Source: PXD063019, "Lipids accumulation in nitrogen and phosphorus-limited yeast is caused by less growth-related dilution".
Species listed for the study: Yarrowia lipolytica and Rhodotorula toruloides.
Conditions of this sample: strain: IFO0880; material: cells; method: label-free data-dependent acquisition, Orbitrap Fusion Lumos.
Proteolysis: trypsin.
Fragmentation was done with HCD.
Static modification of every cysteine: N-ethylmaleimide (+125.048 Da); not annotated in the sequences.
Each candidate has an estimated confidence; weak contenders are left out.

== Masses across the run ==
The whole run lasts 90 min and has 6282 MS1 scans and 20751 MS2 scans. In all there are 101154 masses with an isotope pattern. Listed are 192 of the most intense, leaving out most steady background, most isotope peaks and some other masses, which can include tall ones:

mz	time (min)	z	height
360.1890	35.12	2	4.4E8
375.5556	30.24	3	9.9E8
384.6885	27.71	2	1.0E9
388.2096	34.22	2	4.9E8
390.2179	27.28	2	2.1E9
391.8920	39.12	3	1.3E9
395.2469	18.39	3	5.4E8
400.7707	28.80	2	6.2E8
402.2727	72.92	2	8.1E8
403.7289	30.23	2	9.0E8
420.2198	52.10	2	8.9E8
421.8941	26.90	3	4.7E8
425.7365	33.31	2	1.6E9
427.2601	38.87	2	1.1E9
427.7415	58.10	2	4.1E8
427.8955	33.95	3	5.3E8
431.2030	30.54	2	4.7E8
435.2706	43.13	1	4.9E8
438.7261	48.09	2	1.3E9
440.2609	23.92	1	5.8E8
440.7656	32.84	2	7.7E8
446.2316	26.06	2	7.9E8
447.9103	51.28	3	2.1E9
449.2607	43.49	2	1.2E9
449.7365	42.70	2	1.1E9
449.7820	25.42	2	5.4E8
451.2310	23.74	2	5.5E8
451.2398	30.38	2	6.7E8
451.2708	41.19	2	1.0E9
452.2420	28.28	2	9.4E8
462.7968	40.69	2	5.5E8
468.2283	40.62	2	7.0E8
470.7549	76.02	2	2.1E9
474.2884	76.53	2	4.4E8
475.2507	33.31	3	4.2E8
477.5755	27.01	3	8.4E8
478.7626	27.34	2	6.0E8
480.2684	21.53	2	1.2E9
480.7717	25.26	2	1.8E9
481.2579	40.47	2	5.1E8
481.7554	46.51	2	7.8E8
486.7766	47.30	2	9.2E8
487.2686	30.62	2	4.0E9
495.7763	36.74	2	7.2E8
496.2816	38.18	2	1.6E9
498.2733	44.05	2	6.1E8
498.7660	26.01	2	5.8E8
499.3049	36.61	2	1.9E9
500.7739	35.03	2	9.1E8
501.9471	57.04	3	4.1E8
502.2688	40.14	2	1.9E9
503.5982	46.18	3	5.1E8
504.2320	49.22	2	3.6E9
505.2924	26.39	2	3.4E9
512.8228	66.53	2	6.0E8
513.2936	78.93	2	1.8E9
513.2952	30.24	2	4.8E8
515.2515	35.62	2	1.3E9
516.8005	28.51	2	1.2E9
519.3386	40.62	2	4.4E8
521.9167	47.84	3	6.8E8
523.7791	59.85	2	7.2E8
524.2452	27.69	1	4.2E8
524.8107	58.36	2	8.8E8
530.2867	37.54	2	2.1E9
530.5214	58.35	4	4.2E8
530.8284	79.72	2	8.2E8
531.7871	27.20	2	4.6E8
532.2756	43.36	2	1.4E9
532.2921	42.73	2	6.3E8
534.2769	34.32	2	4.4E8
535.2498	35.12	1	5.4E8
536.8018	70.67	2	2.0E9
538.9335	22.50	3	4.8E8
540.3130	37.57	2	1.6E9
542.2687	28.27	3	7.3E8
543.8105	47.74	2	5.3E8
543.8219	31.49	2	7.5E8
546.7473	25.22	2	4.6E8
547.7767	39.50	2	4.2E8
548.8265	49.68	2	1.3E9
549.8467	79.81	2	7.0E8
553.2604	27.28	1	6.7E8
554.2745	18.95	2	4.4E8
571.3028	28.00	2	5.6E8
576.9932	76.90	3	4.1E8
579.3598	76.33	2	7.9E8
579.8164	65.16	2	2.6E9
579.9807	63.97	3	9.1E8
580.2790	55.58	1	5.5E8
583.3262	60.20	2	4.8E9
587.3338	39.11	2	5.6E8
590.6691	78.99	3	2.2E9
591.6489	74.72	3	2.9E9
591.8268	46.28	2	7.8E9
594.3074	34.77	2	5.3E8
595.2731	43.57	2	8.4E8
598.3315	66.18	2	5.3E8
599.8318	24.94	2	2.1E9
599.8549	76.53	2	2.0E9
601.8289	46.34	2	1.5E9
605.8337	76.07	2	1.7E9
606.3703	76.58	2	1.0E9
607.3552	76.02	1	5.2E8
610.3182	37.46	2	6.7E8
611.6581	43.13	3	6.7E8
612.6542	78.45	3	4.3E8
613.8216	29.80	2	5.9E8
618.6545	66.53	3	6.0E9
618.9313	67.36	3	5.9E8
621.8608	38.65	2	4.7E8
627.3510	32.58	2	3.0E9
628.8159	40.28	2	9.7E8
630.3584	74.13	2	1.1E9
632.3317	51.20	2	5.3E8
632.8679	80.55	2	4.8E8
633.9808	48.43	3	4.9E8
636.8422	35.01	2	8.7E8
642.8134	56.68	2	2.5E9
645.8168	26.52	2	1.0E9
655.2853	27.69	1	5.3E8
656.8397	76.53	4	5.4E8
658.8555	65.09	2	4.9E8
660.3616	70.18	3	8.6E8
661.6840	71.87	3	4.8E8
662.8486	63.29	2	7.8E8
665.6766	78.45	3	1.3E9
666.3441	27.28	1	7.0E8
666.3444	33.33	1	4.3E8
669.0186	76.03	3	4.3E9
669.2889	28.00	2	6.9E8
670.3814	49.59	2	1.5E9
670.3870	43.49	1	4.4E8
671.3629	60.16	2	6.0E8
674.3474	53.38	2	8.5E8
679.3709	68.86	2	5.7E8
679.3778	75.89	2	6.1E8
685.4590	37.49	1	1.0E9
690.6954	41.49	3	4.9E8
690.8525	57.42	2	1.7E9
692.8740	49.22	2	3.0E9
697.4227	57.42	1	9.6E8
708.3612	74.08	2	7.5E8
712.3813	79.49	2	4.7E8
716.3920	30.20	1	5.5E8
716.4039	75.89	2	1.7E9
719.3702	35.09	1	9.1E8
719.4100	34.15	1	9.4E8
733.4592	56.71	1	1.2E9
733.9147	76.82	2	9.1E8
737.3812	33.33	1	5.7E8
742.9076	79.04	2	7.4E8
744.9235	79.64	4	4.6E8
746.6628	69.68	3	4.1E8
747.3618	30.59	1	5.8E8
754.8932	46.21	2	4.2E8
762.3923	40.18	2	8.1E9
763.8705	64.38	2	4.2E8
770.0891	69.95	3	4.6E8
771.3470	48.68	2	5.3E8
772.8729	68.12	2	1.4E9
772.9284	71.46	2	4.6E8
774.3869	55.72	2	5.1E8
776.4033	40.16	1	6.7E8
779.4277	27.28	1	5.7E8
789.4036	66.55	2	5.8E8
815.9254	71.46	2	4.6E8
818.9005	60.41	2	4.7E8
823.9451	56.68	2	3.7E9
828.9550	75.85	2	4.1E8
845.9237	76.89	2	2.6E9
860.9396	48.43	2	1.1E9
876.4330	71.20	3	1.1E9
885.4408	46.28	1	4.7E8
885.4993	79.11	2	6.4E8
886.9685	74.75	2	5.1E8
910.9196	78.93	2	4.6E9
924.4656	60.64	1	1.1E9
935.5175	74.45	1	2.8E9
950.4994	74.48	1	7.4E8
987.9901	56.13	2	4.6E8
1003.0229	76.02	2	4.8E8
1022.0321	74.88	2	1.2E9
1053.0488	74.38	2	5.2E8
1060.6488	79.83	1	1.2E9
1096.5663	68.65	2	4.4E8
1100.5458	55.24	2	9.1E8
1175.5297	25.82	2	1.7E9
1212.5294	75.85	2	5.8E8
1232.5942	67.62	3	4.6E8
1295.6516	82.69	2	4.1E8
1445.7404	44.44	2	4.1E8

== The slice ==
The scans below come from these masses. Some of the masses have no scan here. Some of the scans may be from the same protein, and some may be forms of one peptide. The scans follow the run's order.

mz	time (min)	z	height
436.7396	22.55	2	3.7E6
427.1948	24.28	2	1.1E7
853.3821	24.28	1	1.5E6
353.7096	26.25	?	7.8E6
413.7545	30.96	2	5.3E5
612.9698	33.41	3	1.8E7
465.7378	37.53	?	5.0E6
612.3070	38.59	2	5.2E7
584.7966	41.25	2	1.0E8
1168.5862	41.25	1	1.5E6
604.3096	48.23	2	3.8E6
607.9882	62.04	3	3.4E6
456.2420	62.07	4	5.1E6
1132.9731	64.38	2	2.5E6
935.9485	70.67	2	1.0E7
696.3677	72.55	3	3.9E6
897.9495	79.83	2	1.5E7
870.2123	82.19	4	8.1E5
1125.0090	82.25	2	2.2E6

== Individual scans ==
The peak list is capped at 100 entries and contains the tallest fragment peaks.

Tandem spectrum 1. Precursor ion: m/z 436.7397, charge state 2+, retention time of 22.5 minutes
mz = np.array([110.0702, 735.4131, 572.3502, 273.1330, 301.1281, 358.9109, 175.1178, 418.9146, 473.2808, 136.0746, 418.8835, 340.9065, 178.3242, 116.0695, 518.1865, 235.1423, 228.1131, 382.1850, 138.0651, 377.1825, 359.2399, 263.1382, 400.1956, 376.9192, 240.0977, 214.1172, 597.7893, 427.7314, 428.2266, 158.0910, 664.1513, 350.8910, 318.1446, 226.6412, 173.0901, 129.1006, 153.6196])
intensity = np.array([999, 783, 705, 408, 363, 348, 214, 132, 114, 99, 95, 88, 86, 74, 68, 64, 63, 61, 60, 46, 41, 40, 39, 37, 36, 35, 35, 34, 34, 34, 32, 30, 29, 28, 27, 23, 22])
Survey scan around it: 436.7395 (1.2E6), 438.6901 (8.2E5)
Ion assignments: y1 +R (175.1178); y3 +LA (359.2399); y4 +N (473.2808); y5 +V (572.3502); y6 +Y (735.4131); b2 +HY (301.1281); b3 +V (400.1956); y1-NH3 (158.0910); b3-H2O (382.1850); a2 (273.1330); prec-H2O^2+ (427.7314); prec-NH3^2+ (428.2266); internal-VN (214.1172); internal-YV-CO (235.1423); internal-YV (263.1382); internal-YVN (377.1825); imm. H (110.0702); imm. Y (136.0746)
Best hit: HYVNLAR
Confidence in the match: 0.99
Could also be: nothing close
Protein: cysteine synthase (FGENESH: predicted gene_3.315, A0A0K3CAU2)

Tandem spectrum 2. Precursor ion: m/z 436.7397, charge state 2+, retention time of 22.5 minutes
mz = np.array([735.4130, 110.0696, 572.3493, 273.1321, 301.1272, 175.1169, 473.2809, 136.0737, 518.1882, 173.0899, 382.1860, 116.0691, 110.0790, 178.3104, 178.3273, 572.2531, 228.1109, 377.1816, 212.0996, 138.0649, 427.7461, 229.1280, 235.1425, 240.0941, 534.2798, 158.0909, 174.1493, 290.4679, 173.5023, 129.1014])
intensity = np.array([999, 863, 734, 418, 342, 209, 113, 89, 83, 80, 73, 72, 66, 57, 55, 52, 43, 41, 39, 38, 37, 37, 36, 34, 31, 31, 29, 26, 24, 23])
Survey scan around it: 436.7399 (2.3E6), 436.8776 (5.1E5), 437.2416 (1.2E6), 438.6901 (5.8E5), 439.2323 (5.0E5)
Same precursor as scan 1 and at about the same time. Shared peaks include that scan's b2, y1, y4, y5 and y6.
Ion assignments: y1 +R (175.1169); y4 +NLA (473.2809); y5 +V (572.3493); y6 +Y (735.4130); b2 +HY (301.1272); y1-NH3 (158.0909); y2-NH3 (229.1280); b3-H2O (382.1860); a2 (273.1321); internal-YVN (377.1816); imm. H (110.0696); imm. Y (136.0737)
Best hit: HYVNLAR
Confidence in the match: 0.90
Could also be: nothing close
Protein: cysteine synthase (FGENESH: predicted gene_3.315, A0A0K3CAU2)

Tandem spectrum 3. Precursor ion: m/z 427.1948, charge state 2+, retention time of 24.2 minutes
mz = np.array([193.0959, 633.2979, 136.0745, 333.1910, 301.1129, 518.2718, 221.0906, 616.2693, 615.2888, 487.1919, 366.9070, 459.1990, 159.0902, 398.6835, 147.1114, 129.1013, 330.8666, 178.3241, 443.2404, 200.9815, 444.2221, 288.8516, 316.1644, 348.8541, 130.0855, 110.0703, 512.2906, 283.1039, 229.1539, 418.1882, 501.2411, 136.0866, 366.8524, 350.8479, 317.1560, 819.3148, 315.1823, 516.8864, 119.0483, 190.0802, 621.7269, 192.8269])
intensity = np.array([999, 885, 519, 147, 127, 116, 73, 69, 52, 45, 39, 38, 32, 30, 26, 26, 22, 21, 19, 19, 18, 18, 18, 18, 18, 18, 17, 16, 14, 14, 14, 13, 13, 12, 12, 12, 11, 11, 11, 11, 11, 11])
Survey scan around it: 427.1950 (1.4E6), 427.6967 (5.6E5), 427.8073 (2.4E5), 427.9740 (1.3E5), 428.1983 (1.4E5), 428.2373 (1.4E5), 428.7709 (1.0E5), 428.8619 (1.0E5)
Ion assignments: y1 +K (147.1114); y2 +W (333.1910); y4 +GQ (518.2718); y5 +D (633.2979); y5^2+ (317.1560); y6^2+ +Y (398.6835); b2 +GY (221.0906); y1-H2O (129.1013); y1-NH3 (130.0855); y2-H2O (315.1823); y2-NH3 (316.1644); y3-H2O (443.2404); y3-NH3 (444.2221); y4-NH3 (501.2411); y5-H2O (615.2888); y5-NH3 (616.2693); a2 (193.0959); prec-H2O^2+ (418.1882); internal-DGQ (301.1129); internal-DGQW (487.1919); imm. Y (136.0745); imm. W (159.0902)
Best hit: GYDGQWK
Confidence in the match: 0.95
Could also be: nothing close
Protein: isocitrate dehydrogenase (NADP(+)) (FGENESH: predicted gene_15.66, A0A0K3CMN9)

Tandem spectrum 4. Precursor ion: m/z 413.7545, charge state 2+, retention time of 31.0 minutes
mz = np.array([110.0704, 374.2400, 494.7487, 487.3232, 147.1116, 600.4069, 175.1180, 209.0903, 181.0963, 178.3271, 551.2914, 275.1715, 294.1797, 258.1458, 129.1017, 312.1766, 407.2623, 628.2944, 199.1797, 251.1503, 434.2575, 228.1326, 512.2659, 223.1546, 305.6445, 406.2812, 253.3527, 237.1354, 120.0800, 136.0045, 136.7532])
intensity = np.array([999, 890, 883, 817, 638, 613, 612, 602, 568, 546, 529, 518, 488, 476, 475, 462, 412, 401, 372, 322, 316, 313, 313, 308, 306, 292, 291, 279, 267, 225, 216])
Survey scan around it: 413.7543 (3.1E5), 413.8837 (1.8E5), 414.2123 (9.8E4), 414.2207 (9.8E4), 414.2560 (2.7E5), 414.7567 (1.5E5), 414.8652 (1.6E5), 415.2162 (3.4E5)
Ion assignments: y1 +K (147.1116); y2 +Q (275.1715); y3 +V (374.2400); y4 +I (487.3232); y5 +I (600.4069); y1-H2O (129.1017); y2-NH3 (258.1458); b2-H2O (209.0903)
Best hit: EPIIVQK
Confidence in the match: 0.90
Could also be: nothing close
Protein: isocitrate dehydrogenase (NADP(+)) (FGENESH: predicted gene_15.66, A0A0K3CMN9)

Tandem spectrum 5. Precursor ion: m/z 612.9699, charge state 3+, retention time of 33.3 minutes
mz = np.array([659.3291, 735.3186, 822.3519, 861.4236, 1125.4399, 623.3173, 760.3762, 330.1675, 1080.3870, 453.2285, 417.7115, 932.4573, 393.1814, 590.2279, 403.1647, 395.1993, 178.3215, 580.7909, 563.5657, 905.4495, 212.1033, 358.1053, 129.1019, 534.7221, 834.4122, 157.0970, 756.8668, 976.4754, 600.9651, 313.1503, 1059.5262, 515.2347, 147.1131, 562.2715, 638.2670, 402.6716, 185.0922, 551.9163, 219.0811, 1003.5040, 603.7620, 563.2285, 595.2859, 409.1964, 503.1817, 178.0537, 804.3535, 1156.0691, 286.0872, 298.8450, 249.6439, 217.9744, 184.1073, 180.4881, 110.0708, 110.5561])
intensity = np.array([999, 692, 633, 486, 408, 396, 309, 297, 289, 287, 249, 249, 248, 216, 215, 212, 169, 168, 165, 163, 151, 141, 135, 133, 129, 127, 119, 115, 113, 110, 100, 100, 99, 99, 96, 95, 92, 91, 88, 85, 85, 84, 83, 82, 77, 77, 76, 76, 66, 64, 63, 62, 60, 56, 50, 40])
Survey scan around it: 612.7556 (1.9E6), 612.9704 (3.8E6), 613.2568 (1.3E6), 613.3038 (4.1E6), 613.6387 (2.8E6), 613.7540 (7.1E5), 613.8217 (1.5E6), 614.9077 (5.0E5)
Ion assignments: y4 (562.2715); y5 +P (659.3291); y5^2+ (330.1675); y6 +T (760.3762); y7 +T (861.4236); y8 +A (932.4573); y9 +A (1003.5040); y14^2+ (756.8668); b6 (623.3173); b8 +PN (834.4122); b9 +A (905.4495); b11-H2O (1059.5262); imm. H (110.0708)
Best hit: LPNPSNPNAATTPSYHR
Confidence in the match: 0.98
Could also be: nothing close
Protein: Actin-related protein Arp4p (FGENESH: predicted gene_12.197, A0A0K3CSL1)

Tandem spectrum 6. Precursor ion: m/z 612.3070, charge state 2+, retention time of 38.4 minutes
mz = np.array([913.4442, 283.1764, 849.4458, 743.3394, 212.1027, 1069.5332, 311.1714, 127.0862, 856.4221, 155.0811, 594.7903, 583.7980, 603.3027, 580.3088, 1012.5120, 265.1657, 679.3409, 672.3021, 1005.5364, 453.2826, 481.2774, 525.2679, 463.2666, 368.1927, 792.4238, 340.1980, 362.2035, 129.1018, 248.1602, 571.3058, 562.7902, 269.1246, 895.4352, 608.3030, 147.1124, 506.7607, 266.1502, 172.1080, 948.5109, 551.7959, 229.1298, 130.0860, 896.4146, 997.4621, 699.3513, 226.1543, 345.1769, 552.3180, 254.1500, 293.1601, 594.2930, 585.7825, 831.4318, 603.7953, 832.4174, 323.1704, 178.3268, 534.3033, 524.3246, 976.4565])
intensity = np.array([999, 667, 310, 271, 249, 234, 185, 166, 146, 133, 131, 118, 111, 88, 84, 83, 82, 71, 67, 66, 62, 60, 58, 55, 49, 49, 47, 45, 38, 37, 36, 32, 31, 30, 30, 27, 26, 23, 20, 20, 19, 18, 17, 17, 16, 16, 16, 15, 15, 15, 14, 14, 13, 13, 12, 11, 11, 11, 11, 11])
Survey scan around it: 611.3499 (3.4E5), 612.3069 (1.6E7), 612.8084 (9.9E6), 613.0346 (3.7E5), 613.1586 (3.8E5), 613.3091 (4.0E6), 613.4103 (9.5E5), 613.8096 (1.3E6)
Ion assignments: y1 +K (147.1124); y2 +T (248.1602); y3 +N (362.2035); y4 +Y (525.2679); y5 +M[+15.9949] (672.3021); y6 +A (743.3394); y7 +L (856.4221); y8 +G (913.4442); y9 +V (1012.5120); y9^2+ (506.7607); y10 +G (1069.5332); y11^2+ +P (583.7980); b2 +GP (155.0811); b3 +G (212.1027); b4 +V (311.1714); b5 +G (368.1927); b6 +L (481.2774); b7 +A (552.3180); b8 +M[+15.9949] (699.3513); b10 +YN (976.4565); y1-H2O (129.1018); y1-NH3 (130.0860); y3-NH3 (345.1769); y5-CH4SO (608.3030); y6-CH4SO (679.3409); y7-CH4SO (792.4238); y8-CH4SO (849.4458); y8-H2O (895.4352); y8-NH3 (896.4146); y9-CH4SO (948.5109); y10-CH4SO (1005.5364); y11-CH4SO^2+ (551.7959); b4-H2O (293.1601); b6-H2O (463.2666); b7-H2O (534.3033); a2 (127.0862); a4 (283.1764); a5 (340.1980); a6 (453.2826); prec-CH4SO^2+ (580.3088); prec-H2O^2+ (603.3027); prec-NH3^2+ (603.7953); internal-PGV (254.1500)
Best hit: GPGVGLAM[+15.9949]YNTK
Confidence in the match: 0.99
Could also be: nothing close
Protein: isocitrate dehydrogenase (NADP(+)) (FGENESH: predicted gene_15.66, A0A0K3CMN9)

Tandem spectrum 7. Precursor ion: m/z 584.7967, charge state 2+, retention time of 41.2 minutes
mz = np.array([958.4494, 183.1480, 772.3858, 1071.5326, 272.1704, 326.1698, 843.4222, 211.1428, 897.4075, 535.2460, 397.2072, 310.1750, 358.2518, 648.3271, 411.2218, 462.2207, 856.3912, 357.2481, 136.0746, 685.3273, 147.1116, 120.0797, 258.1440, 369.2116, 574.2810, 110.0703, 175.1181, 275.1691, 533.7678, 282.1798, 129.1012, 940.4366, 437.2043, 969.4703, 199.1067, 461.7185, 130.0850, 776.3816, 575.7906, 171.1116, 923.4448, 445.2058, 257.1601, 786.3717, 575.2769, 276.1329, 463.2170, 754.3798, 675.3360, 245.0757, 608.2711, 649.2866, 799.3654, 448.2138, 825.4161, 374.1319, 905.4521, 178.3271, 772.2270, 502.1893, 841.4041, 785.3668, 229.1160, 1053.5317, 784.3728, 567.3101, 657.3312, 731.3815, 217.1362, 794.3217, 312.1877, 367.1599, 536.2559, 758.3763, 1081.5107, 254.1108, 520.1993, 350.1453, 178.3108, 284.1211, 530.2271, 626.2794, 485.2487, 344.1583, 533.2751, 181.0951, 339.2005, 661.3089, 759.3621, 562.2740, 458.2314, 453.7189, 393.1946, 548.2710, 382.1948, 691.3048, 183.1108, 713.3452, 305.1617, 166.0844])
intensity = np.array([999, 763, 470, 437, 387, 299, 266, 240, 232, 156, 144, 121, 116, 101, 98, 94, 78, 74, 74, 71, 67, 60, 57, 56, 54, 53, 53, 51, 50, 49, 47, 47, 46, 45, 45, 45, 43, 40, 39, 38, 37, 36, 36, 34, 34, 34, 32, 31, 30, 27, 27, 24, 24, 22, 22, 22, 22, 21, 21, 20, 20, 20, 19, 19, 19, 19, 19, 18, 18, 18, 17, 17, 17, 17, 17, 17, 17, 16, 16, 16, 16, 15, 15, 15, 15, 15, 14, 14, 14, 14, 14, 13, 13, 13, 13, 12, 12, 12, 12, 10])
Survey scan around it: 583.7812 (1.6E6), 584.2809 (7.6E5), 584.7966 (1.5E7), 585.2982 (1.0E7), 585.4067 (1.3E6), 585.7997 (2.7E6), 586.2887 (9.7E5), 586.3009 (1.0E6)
Ion assignments: y1 +K (147.1116); y2 +Y (310.1750); y3 +T (411.2218); y4 +Y (574.2810); y5 +T (675.3360); y6 +P (772.3858); y7 +A (843.4222); y8 +D (958.4494); y9 +L (1071.5326); b2 +PL (211.1428); b3 +D (326.1698); b4 +A (397.2072); b7 +PTY (758.3763); y1-H2O (129.1012); y1-NH3 (130.0850); y6-H2O (754.3798); y7-H2O (825.4161); y8-H2O (940.4366); y9-H2O (1053.5317); b8-H2O (841.4041); a2 (183.1480); a4 (369.2116); prec-H2O^2+ (575.7906); internal-PT-CO (171.1116); internal-PT-H2O (181.0951); internal-PT (199.1067); internal-LD (229.1160); internal-DAP (284.1211); internal-PTYT (463.2170); internal-PTYTY (626.2794); imm. Y (136.0746)
Best hit: PLDAPTYTYK
Confidence in the match: 0.99
Could also be: nothing close
Protein: Arginase (Rt10032_c06g2924, A0A511KEV7)

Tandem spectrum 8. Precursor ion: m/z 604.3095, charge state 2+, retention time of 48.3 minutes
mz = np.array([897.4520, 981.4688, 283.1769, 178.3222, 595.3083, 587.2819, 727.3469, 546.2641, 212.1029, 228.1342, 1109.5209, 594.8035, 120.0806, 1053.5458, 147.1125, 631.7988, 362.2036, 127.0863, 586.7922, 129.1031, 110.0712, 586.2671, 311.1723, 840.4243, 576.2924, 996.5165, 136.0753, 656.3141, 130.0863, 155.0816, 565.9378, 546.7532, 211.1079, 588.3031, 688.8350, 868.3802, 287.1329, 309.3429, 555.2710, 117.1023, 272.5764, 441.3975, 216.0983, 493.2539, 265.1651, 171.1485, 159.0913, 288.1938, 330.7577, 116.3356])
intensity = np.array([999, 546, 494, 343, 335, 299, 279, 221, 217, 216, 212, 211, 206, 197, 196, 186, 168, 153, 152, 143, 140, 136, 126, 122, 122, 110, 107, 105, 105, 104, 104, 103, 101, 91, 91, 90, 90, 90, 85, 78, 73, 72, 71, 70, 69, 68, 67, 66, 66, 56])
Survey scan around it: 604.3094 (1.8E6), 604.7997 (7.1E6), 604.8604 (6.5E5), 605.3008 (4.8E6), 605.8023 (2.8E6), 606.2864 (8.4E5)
Against scan 6, this peptide measures about 16.00 Da lighter. Shared peaks include that scan's b2, b3, b4, y1 and y3. Moved by the same mass: that scan's y5 to 656.3141, y6 to 727.3469, y7 to 840.4243, y8 to 897.4520, y9 to 996.5165.
Ion assignments: y1 +K (147.1125); y3 +NT (362.2036); y5 +MY (656.3141); y6 +A (727.3469); y7 +L (840.4243); y8 +G (897.4520); y9 +V (996.5165); y10 +G (1053.5458); b2 +GP (155.0816); b3 +G (212.1029); b4 +V (311.1723); y1-H2O (129.1031); y1-NH3 (130.0863); a2 (127.0863); a4 (283.1769); prec-H2O^2+ (595.3083); imm. Y (136.0753)
Best hit: GPGVGLAMYNTK
Confidence in the match: 0.99
Could also be: nothing close
Protein: isocitrate dehydrogenase (NADP(+)) (FGENESH: predicted gene_15.66, A0A0K3CMN9)

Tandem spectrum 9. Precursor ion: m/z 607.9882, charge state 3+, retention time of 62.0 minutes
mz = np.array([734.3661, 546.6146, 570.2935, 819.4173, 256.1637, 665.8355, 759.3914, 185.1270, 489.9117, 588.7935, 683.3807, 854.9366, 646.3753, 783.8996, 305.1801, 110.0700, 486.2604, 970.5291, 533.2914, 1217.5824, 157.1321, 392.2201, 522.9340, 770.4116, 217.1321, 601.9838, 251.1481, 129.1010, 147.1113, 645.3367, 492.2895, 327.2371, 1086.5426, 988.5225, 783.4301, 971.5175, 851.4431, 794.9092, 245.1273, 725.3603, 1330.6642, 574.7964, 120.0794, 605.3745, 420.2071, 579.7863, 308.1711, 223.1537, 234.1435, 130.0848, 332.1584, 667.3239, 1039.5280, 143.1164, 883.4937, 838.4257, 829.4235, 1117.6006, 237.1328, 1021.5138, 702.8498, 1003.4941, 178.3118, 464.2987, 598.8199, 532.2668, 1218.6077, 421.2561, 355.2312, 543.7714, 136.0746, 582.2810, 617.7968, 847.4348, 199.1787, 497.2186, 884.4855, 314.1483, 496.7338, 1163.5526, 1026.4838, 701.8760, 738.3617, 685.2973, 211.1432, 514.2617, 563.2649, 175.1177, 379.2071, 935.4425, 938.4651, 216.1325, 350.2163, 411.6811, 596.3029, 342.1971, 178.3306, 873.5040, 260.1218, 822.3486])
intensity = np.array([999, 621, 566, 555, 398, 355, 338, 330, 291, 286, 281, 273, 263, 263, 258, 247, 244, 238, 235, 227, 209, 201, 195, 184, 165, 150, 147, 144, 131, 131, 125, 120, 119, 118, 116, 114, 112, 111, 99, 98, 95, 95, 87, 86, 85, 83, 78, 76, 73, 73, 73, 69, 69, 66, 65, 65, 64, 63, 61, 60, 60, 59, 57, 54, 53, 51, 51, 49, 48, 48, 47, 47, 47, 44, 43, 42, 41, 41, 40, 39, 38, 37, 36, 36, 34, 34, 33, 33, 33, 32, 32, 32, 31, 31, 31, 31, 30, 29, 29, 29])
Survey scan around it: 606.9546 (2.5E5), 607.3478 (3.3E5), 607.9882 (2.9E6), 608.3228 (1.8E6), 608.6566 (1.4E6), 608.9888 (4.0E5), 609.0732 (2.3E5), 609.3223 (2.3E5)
Ion assignments: y1 +K (147.1113); y2 +S (234.1435); y3 +A (305.1801); y4 +D (420.2071); y5 +L (533.2914); y6 +I (646.3753); y7 +H (783.4301); y7^2+ (392.2201); y8 +T (884.4855); y9 +S (971.5175); y9^2+ (486.2604); y10 +D (1086.5426); y10^2+ (543.7714); y11 +M (1217.5824); y12 +L (1330.6642); y12^2+ (665.8355); y13^2+ +H (734.3661); y14^2+ +V (783.8996); y14^3+ (522.9340); y15^2+ +A (819.4173); y15^3+ (546.6146); y16^2+ +A (854.9366); y16^3+ (570.2935); b2 +LA (185.1270); b3 +A (256.1637); b4 +V (355.2312); b5 +H (492.2895); b6 +L (605.3745); b8 +MD (851.4431); b9 +S (938.4651); b10 +T (1039.5280); b11^2+ +H (588.7935); b12^2+ +I (645.3367); b13^2+ +L (701.8760); b14^2+ +D (759.3914); b15^2+ +A (794.9092); b16^2+ +S (838.4257); y1-H2O (129.1010); y1-NH3 (130.0848); y2-H2O (216.1325); y13-H2O^2+ (725.3603); b10-H2O (1021.5138); b11-H2O^2+ (579.7863); b16-H2O^2+ (829.4235); a2 (157.1321); a4 (327.2371); a5 (464.2987); prec-H2O^3+ (601.9838); internal-HL-CO (223.1537); internal-VH (237.1328); internal-HL (251.1481); internal-AVH (308.1711); internal-VHL (350.2163); internal-AAVH (379.2071); internal-AVHL (421.2561); internal-HLMD (497.2186); imm. H (110.0700)
Best hit: LAAVHLMDSTHILDASK
Confidence in the match: 0.99
Could also be: nothing close
Protein: cysteine synthase (FGENESH: predicted gene_3.315, A0A0K3CAU2)

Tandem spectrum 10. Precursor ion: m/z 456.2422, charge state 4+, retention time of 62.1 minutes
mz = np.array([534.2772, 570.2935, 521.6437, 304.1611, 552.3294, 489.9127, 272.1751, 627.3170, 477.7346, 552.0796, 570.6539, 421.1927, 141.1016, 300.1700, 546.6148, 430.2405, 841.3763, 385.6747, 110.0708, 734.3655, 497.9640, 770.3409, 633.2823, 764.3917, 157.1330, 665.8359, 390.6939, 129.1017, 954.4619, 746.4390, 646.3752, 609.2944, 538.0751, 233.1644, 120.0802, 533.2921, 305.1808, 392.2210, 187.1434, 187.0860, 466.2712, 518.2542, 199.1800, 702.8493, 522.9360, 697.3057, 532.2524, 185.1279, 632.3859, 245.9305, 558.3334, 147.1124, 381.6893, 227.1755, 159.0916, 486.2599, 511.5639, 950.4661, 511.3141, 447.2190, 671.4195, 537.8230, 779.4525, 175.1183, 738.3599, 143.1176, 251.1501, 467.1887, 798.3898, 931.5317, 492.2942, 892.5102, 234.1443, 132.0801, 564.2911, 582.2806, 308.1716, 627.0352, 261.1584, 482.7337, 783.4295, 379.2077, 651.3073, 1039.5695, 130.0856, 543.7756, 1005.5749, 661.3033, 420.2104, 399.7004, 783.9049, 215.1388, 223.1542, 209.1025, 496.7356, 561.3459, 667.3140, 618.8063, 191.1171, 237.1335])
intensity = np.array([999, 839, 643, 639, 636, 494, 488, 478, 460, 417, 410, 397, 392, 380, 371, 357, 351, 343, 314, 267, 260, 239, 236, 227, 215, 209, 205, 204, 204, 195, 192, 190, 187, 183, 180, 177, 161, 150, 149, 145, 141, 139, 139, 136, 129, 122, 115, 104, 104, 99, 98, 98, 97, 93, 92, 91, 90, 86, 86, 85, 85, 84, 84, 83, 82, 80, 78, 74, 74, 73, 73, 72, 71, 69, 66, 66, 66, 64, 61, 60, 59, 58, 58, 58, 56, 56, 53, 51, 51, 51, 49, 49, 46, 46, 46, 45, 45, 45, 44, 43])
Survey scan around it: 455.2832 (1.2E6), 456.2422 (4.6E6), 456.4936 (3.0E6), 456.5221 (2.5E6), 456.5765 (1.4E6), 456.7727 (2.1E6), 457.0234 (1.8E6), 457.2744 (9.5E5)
Same neutral mass as scan 9, in a different charge state and at about the same time. Recurring here: that scan's y9^2+, y10^2+, y12^2+, y13^2+, y14^2+, y14^3+, y15^3+ and y16^3+.
Ion assignments: y1 +K (147.1124); y2 +S (234.1443); y3 +A (305.1808); y4 +D (420.2104); y5 +L (533.2921); y6 +I (646.3752); y7 +H (783.4295); y7^2+ (392.2210); y9^2+ +ST (486.2599); y10^2+ +D (543.7756); y11^2+ +M (609.2944); y12^2+ +L (665.8359); y13^2+ +H (734.3655); y13^3+ (489.9127); y14^2+ +V (783.9049); y14^3+ (522.9360); y15^3+ +A (546.6148); y16^3+ +A (570.2935); b2 +LA (185.1279); b5 +AVH (492.2942); y1-H2O (129.1017); y1-NH3 (130.0856); a2 (157.1330); internal-AVH (308.1716); internal-AAVH (379.2077); imm. H (110.0708)
Best hit: LAAVHLMDSTHILDASK
Confidence in the match: 0.99
Could also be: nothing close
Protein: cysteine synthase (FGENESH: predicted gene_3.315, A0A0K3CAU2)
Likely also present: LFAPRPPLPYLKPTGR (4+), giving y1 (175.1183); b2 (261.1584); y4 (430.2405); y5 (558.3334); y6 (671.4195); b7 (779.4525); y8 (931.5317)

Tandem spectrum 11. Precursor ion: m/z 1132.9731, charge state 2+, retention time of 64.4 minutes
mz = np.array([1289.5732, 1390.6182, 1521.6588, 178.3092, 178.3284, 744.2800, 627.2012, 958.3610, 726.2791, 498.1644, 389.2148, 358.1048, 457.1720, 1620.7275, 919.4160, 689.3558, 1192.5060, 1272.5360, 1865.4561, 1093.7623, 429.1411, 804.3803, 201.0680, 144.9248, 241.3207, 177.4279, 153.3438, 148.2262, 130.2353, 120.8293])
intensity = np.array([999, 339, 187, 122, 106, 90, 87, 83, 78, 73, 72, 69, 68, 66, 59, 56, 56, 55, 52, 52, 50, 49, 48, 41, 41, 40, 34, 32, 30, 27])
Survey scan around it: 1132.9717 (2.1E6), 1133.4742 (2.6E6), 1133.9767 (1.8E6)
Ion assignments: y3 +NQK (389.2148); y6 +NSV (689.3558); y7 +D (804.3803); y8 +D (919.4160); y10 +SW (1192.5060); y11 +P (1289.5732); y12 +T (1390.6182); y13 +M (1521.6588); y14 +V (1620.7275); b6 (744.2800); y11-NH3 (1272.5360); b4-H2O (498.1644); b5-H2O (627.2012); b6-H2O (726.2791); b8-H2O (958.3610); internal-CE (358.1048); internal-ACE (429.1411); internal-CEV (457.1720)
Best hit: ESACEVMTPSWDDNSVNQK
Confidence in the match: 0.99
Could also be: nothing close
Protein: Actin-related protein Arp4p (FGENESH: predicted gene_12.197, A0A0K3CSL1)

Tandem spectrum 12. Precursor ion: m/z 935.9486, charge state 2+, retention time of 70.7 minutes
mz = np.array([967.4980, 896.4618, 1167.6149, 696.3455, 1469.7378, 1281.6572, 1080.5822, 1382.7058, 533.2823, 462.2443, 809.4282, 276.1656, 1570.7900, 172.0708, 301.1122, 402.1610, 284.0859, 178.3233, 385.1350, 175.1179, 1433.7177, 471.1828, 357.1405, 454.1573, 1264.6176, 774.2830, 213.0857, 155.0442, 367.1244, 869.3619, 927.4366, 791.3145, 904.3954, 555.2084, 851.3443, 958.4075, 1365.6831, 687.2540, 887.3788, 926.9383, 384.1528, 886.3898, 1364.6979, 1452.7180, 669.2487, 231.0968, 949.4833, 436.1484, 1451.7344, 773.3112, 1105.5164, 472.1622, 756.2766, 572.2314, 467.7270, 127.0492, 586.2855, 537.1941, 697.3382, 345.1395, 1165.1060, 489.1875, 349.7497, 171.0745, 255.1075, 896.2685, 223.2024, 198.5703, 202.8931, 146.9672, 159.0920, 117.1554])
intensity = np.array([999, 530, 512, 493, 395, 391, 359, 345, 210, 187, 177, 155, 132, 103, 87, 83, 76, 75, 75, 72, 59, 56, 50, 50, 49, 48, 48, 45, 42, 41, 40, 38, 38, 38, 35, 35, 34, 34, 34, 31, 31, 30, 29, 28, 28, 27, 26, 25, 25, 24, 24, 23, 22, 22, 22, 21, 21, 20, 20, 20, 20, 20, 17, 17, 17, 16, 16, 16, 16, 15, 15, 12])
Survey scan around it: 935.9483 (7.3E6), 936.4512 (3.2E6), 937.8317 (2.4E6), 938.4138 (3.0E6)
Ion assignments: y1 +R (175.1179); y2 +T (276.1656); y3 +W (462.2443); y4 +A (533.2823); y5 +Y (696.3455); y6 +I (809.4282); y7 +S (896.4618); y8 +A (967.4980); y9 +I (1080.5822); y10 +S (1167.6149); y11 +N (1281.6572); y12 +T (1382.7058); y13 +S (1469.7378); y14 +T (1570.7900); b2 +GN (172.0708); b3 +E (301.1122); b4 +T (402.1610); b5 +S (489.1875); b8 +TNS (791.3145); b9 +I (904.3954); y8-H2O (949.4833); y12-H2O (1364.6979); y12-NH3 (1365.6831); y13-H2O (1451.7344); y13-NH3 (1452.7180); b2-NH3 (155.0442); b3-NH3 (284.0859); b4-H2O (384.1528); b4-NH3 (385.1350); b5-H2O (471.1828); b5-NH3 (472.1622); b6-H2O (572.2314); b7-NH3 (687.2540); b8-H2O (773.3112); b8-NH3 (774.2830); b9-H2O (886.3898); b9-NH3 (887.3788); b10-NH3 (958.4075); prec-H2O^2+ (926.9383); prec-NH3^2+ (927.4366); internal-ET-H2O (213.0857); internal-ET (231.0968); internal-NET (345.1395); imm. W (159.0920)
Best hit: GNETSTNSIASIYAWTR
Confidence in the match: 0.99
Could also be: nothing close
Protein: isocitrate dehydrogenase (NADP(+)) (FGENESH: predicted gene_15.66, A0A0K3CMN9)

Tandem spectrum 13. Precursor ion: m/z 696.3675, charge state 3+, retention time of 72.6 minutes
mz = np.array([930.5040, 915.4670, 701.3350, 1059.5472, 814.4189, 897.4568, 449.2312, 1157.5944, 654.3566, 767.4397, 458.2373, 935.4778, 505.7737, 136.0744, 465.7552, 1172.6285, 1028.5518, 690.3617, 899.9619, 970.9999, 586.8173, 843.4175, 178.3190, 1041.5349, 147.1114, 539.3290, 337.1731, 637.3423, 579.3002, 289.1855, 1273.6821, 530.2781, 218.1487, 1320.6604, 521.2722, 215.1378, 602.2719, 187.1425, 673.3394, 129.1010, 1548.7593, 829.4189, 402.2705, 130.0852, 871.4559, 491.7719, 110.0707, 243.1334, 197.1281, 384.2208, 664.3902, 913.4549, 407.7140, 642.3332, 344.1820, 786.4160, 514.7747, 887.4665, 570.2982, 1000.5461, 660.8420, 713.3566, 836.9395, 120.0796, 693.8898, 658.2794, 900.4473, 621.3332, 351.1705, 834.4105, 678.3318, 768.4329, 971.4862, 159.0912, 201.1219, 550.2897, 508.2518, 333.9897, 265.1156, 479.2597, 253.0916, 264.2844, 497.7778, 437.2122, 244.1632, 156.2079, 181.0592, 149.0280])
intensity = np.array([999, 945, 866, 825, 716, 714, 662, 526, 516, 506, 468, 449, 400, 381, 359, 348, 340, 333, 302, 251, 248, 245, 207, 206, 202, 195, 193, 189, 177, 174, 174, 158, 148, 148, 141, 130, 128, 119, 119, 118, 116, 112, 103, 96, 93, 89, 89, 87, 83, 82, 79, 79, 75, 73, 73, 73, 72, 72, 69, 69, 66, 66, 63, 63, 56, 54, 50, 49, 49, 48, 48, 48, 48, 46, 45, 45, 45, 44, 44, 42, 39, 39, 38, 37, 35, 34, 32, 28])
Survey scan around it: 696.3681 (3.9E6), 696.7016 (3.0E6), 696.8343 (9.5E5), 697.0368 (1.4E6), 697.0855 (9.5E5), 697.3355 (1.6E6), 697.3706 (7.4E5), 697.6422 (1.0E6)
Ion assignments: y1 +K (147.1114); y2 +A (218.1487); y3 +A (289.1855); y4 +I (402.2705); y5 +H (539.3290); y6 +D (654.3566); y7 +L (767.4397); y7^2+ (384.2208); y8 +Y (930.5040); y8^2+ (465.7552); y9 +E (1059.5472); y9^2+ (530.2781); y10 +L (1172.6285); y10^2+ (586.8173); y11 +T (1273.6821); y11^2+ (637.3423); y12^2+ +L (693.8898); b4 (602.2719); b5 +V (701.3350); b5^2+ (351.1705); b6 +L (814.4189); b6^2+ (407.7140); b7 +T (915.4670); b7^2+ (458.2373); b8 +L (1028.5518); b8^2+ (514.7747); b9 +E (1157.5944); b9^2+ (579.3002); b10 +Y (1320.6604); b12 +LD (1548.7593); b13^2+ +H (843.4175); b14^2+ +I (899.9619); b15^2+ +A (935.4778); b16^2+ +A (970.9999); y1-H2O (129.1010); y1-NH3 (130.0852); y2-NH3 (201.1219); y9-H2O (1041.5349); y9-H2O^2+ (521.2722); b7-H2O (897.4568); b7-H2O^2+ (449.2312); b8-H2O^2+ (505.7737); b9-H2O^2+ (570.2982); b13-H2O^2+ (834.4105); a5 (673.3394); a7 (887.4665); prec-H2O^3+ (690.3617); internal-LT-CO (187.1425); internal-LT-H2O (197.1281); internal-LT (215.1378); internal-LE (243.1334); internal-DH (253.0916); internal-TLE (344.1820); internal-DHIA (437.2122); internal-LDHI (479.2597); imm. H (110.0707); imm. Y (136.0744)
Best hit: REH[+15.9949]YVLTLEYLDHIAAK
Confidence in the match: 0.70
Could also be: nothing close
Protein: isocitrate dehydrogenase (NADP(+)) (FGENESH: predicted gene_15.66, A0A0K3CMN9), if the peptide is right

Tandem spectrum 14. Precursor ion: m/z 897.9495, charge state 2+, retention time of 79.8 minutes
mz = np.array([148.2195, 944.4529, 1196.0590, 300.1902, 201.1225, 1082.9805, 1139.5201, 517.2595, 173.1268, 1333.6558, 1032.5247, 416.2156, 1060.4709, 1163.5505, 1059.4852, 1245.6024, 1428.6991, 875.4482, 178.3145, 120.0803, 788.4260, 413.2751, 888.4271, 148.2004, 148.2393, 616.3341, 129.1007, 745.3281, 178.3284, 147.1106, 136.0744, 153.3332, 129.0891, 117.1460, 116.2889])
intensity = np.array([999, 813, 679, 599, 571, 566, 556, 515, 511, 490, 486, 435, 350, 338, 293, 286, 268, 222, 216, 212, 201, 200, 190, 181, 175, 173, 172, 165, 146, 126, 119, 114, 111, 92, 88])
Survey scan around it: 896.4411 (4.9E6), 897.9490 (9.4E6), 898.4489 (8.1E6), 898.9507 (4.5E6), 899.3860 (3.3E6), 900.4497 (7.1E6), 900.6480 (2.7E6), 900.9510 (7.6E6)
Ion assignments: y1 +K (147.1106); y4 +PDG (416.2156); y5 +T (517.2595); y6 +V (616.3341); y10 (1032.5247); y11 +M (1163.5505); y13 +GL (1333.6558); y1-H2O (129.1007); imm. F (120.0803)
Best hit: GFGSLGLMSSELVTPDGK
Confidence in the match: 0.90
Could also be: nothing close
Protein: isocitrate dehydrogenase (NADP(+)) (FGENESH: predicted gene_15.66, A0A0K3CMN9)

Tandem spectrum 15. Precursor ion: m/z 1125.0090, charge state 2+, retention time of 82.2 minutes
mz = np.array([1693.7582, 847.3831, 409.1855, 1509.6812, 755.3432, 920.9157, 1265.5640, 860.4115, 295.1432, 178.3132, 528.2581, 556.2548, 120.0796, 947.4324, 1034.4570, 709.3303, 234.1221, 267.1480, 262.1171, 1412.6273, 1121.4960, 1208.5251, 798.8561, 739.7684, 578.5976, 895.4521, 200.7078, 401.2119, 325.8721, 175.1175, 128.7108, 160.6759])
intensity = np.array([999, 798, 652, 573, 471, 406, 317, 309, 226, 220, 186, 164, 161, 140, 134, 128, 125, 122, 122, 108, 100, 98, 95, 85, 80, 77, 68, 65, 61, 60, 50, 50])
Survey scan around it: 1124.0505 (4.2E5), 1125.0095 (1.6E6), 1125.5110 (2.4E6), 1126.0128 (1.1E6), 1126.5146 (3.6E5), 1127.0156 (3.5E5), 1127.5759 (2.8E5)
Ion assignments: y1 +R (175.1175); y3 +PE (401.2119); y8 (860.4115); y9 +S (947.4324); y10 +S (1034.4570); y11 +S (1121.4960); y12 +S (1208.5251); y13 +G (1265.5640); y14 +F (1412.6273); y15 +P (1509.6812); y15^2+ (755.3432); y16^2+ +S (798.8561); y17 +P (1693.7582); y17^2+ (847.3831); y18^2+ +F (920.9157); b2 +FF (295.1432); b3 +N (409.1855); b4 +F (556.2548); a2 (267.1480); a4 (528.2581); internal-FN-CO (234.1221); internal-FN (262.1171); imm. F (120.0796)
Best hit: FFNFPSPFGSSSSPSTSSPER
Confidence in the match: 0.99
Could also be: nothing close
Protein: Coenzyme Q-binding protein COQ10 START domain-containing protein (FGENESH: predicted gene_1.170, A0A0K3C428)

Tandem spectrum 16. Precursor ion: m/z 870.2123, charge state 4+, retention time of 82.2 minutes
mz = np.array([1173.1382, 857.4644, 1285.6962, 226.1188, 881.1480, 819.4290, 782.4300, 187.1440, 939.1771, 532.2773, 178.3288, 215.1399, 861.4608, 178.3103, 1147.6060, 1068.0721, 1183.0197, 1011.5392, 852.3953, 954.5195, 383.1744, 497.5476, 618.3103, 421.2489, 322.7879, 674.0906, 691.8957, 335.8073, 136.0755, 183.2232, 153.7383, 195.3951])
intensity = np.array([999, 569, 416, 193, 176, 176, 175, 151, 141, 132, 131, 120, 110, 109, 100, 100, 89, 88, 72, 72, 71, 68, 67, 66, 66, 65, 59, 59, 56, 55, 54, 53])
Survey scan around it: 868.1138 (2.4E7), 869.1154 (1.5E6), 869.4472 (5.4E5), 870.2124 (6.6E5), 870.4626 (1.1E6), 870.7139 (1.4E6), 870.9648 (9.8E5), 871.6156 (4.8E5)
Ion assignments: y11 (1147.6060); y19^2+ (1011.5392); y20^2+ +I (1068.0721); y22^2+ +PL (1173.1382); y22^3+ (782.4300); y24^2+ +PQ (1285.6962); y24^3+ (857.4644); y25^3+ +A (881.1480); y27^3+ +SS (939.1771); b2 +TL (215.1399); b5-H2O (532.2773); b8-H2O (819.4290); a2 (187.1440); internal-PQ (226.1188); imm. Y (136.0755)
Best hit: TLYTALSSAPQPLIDTHLASLHSTLSQAVASQR
Confidence in the match: 0.90
Could also be: nothing close
Protein: BY PROTMAP: gi|472584167|gb|EMS21773.1| microtubule associated protein [Rhodosporidium toruloides NP11] gi|647394509|emb|CDR35739.1| RHTO0S01e06040g1_1 [Rhodosporidium toruloides] (FGENESH: predicted gene_10.92, A0A0K3CIC3)

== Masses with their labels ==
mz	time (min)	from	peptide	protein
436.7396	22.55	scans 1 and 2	HYVNLAR	cysteine synthase (A0A0K3CAU2)
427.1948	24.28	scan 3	GYDGQWK	isocitrate dehydrogenase (NADP(+)) (A0A0K3CMN9)
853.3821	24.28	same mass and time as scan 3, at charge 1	GYDGQWK	isocitrate dehydrogenase (NADP(+)) (A0A0K3CMN9)
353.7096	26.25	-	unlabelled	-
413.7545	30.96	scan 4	EPIIVQK	isocitrate dehydrogenase (NADP(+)) (A0A0K3CMN9)
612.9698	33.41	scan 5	LPNPSNPNAATTPSYHR	Actin-related protein Arp4p (A0A0K3CSL1)
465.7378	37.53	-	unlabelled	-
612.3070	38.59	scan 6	GPGVGLAM[+15.9949]YNTK	isocitrate dehydrogenase (NADP(+)) (A0A0K3CMN9)
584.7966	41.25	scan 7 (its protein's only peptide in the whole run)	PLDAPTYTYK	Arginase (A0A511KEV7) (rests on one peptide)
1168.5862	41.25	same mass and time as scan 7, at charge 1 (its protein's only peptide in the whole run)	PLDAPTYTYK	Arginase (A0A511KEV7) (rests on one peptide)
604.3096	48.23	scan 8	GPGVGLAMYNTK	isocitrate dehydrogenase (NADP(+)) (A0A0K3CMN9)
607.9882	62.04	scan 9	LAAVHLMDSTHILDASK	cysteine synthase (A0A0K3CAU2)
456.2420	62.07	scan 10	LAAVHLMDSTHILDASK	cysteine synthase (A0A0K3CAU2)
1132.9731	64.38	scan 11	ESACEVMTPSWDDNSVNQK	Actin-related protein Arp4p (A0A0K3CSL1)
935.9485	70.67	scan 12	GNETSTNSIASIYAWTR	isocitrate dehydrogenase (NADP(+)) (A0A0K3CMN9)
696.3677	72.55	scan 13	REH[+15.9949]YVLTLEYLDHIAAK (uncertain)	isocitrate dehydrogenase (NADP(+)) (A0A0K3CMN9), if the peptide is right
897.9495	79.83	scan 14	GFGSLGLMSSELVTPDGK	isocitrate dehydrogenase (NADP(+)) (A0A0K3CMN9)
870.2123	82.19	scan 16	TLYTALSSAPQPLIDTHLASLHSTLSQAVASQR	BY PROTMAP: gi|472584167|gb|EMS21773.1| microtubule associated protein [Rhodosporidium toruloides NP11] gi|647394509|emb|CDR35739.1| RHTO0S01e06040g1_1 [Rhodosporidium toruloides] (A0A0K3CIC3)
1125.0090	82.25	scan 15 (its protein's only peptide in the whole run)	FFNFPSPFGSSSSPSTSSPER	Coenzyme Q-binding protein COQ10 START domain-containing protein (A0A0K3C428) (rests on one peptide)

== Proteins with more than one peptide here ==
- Scans 1, 2, 9 and 10: 2 peptides of cysteine synthase (FGENESH: predicted gene_3.315, A0A0K3CAU2). These scans cover residues 131-147 and 629-635 of its 970 residues.
- Scans 3, 4, 6, 8, 12 and 14: 5 peptides of isocitrate dehydrogenase (NADP(+)) (FGENESH: predicted gene_15.66, A0A0K3CMN9). These scans cover residues 216-222, 281-292, 324-330, 390-407 and 428-444 of its 522 residues. Scan 13 may belong here too.
- Scans 5 and 11: 2 peptides of Actin-related protein Arp4p (FGENESH: predicted gene_12.197, A0A0K3CSL1). These scans cover residues 232-248 and 260-278 of its 948 residues.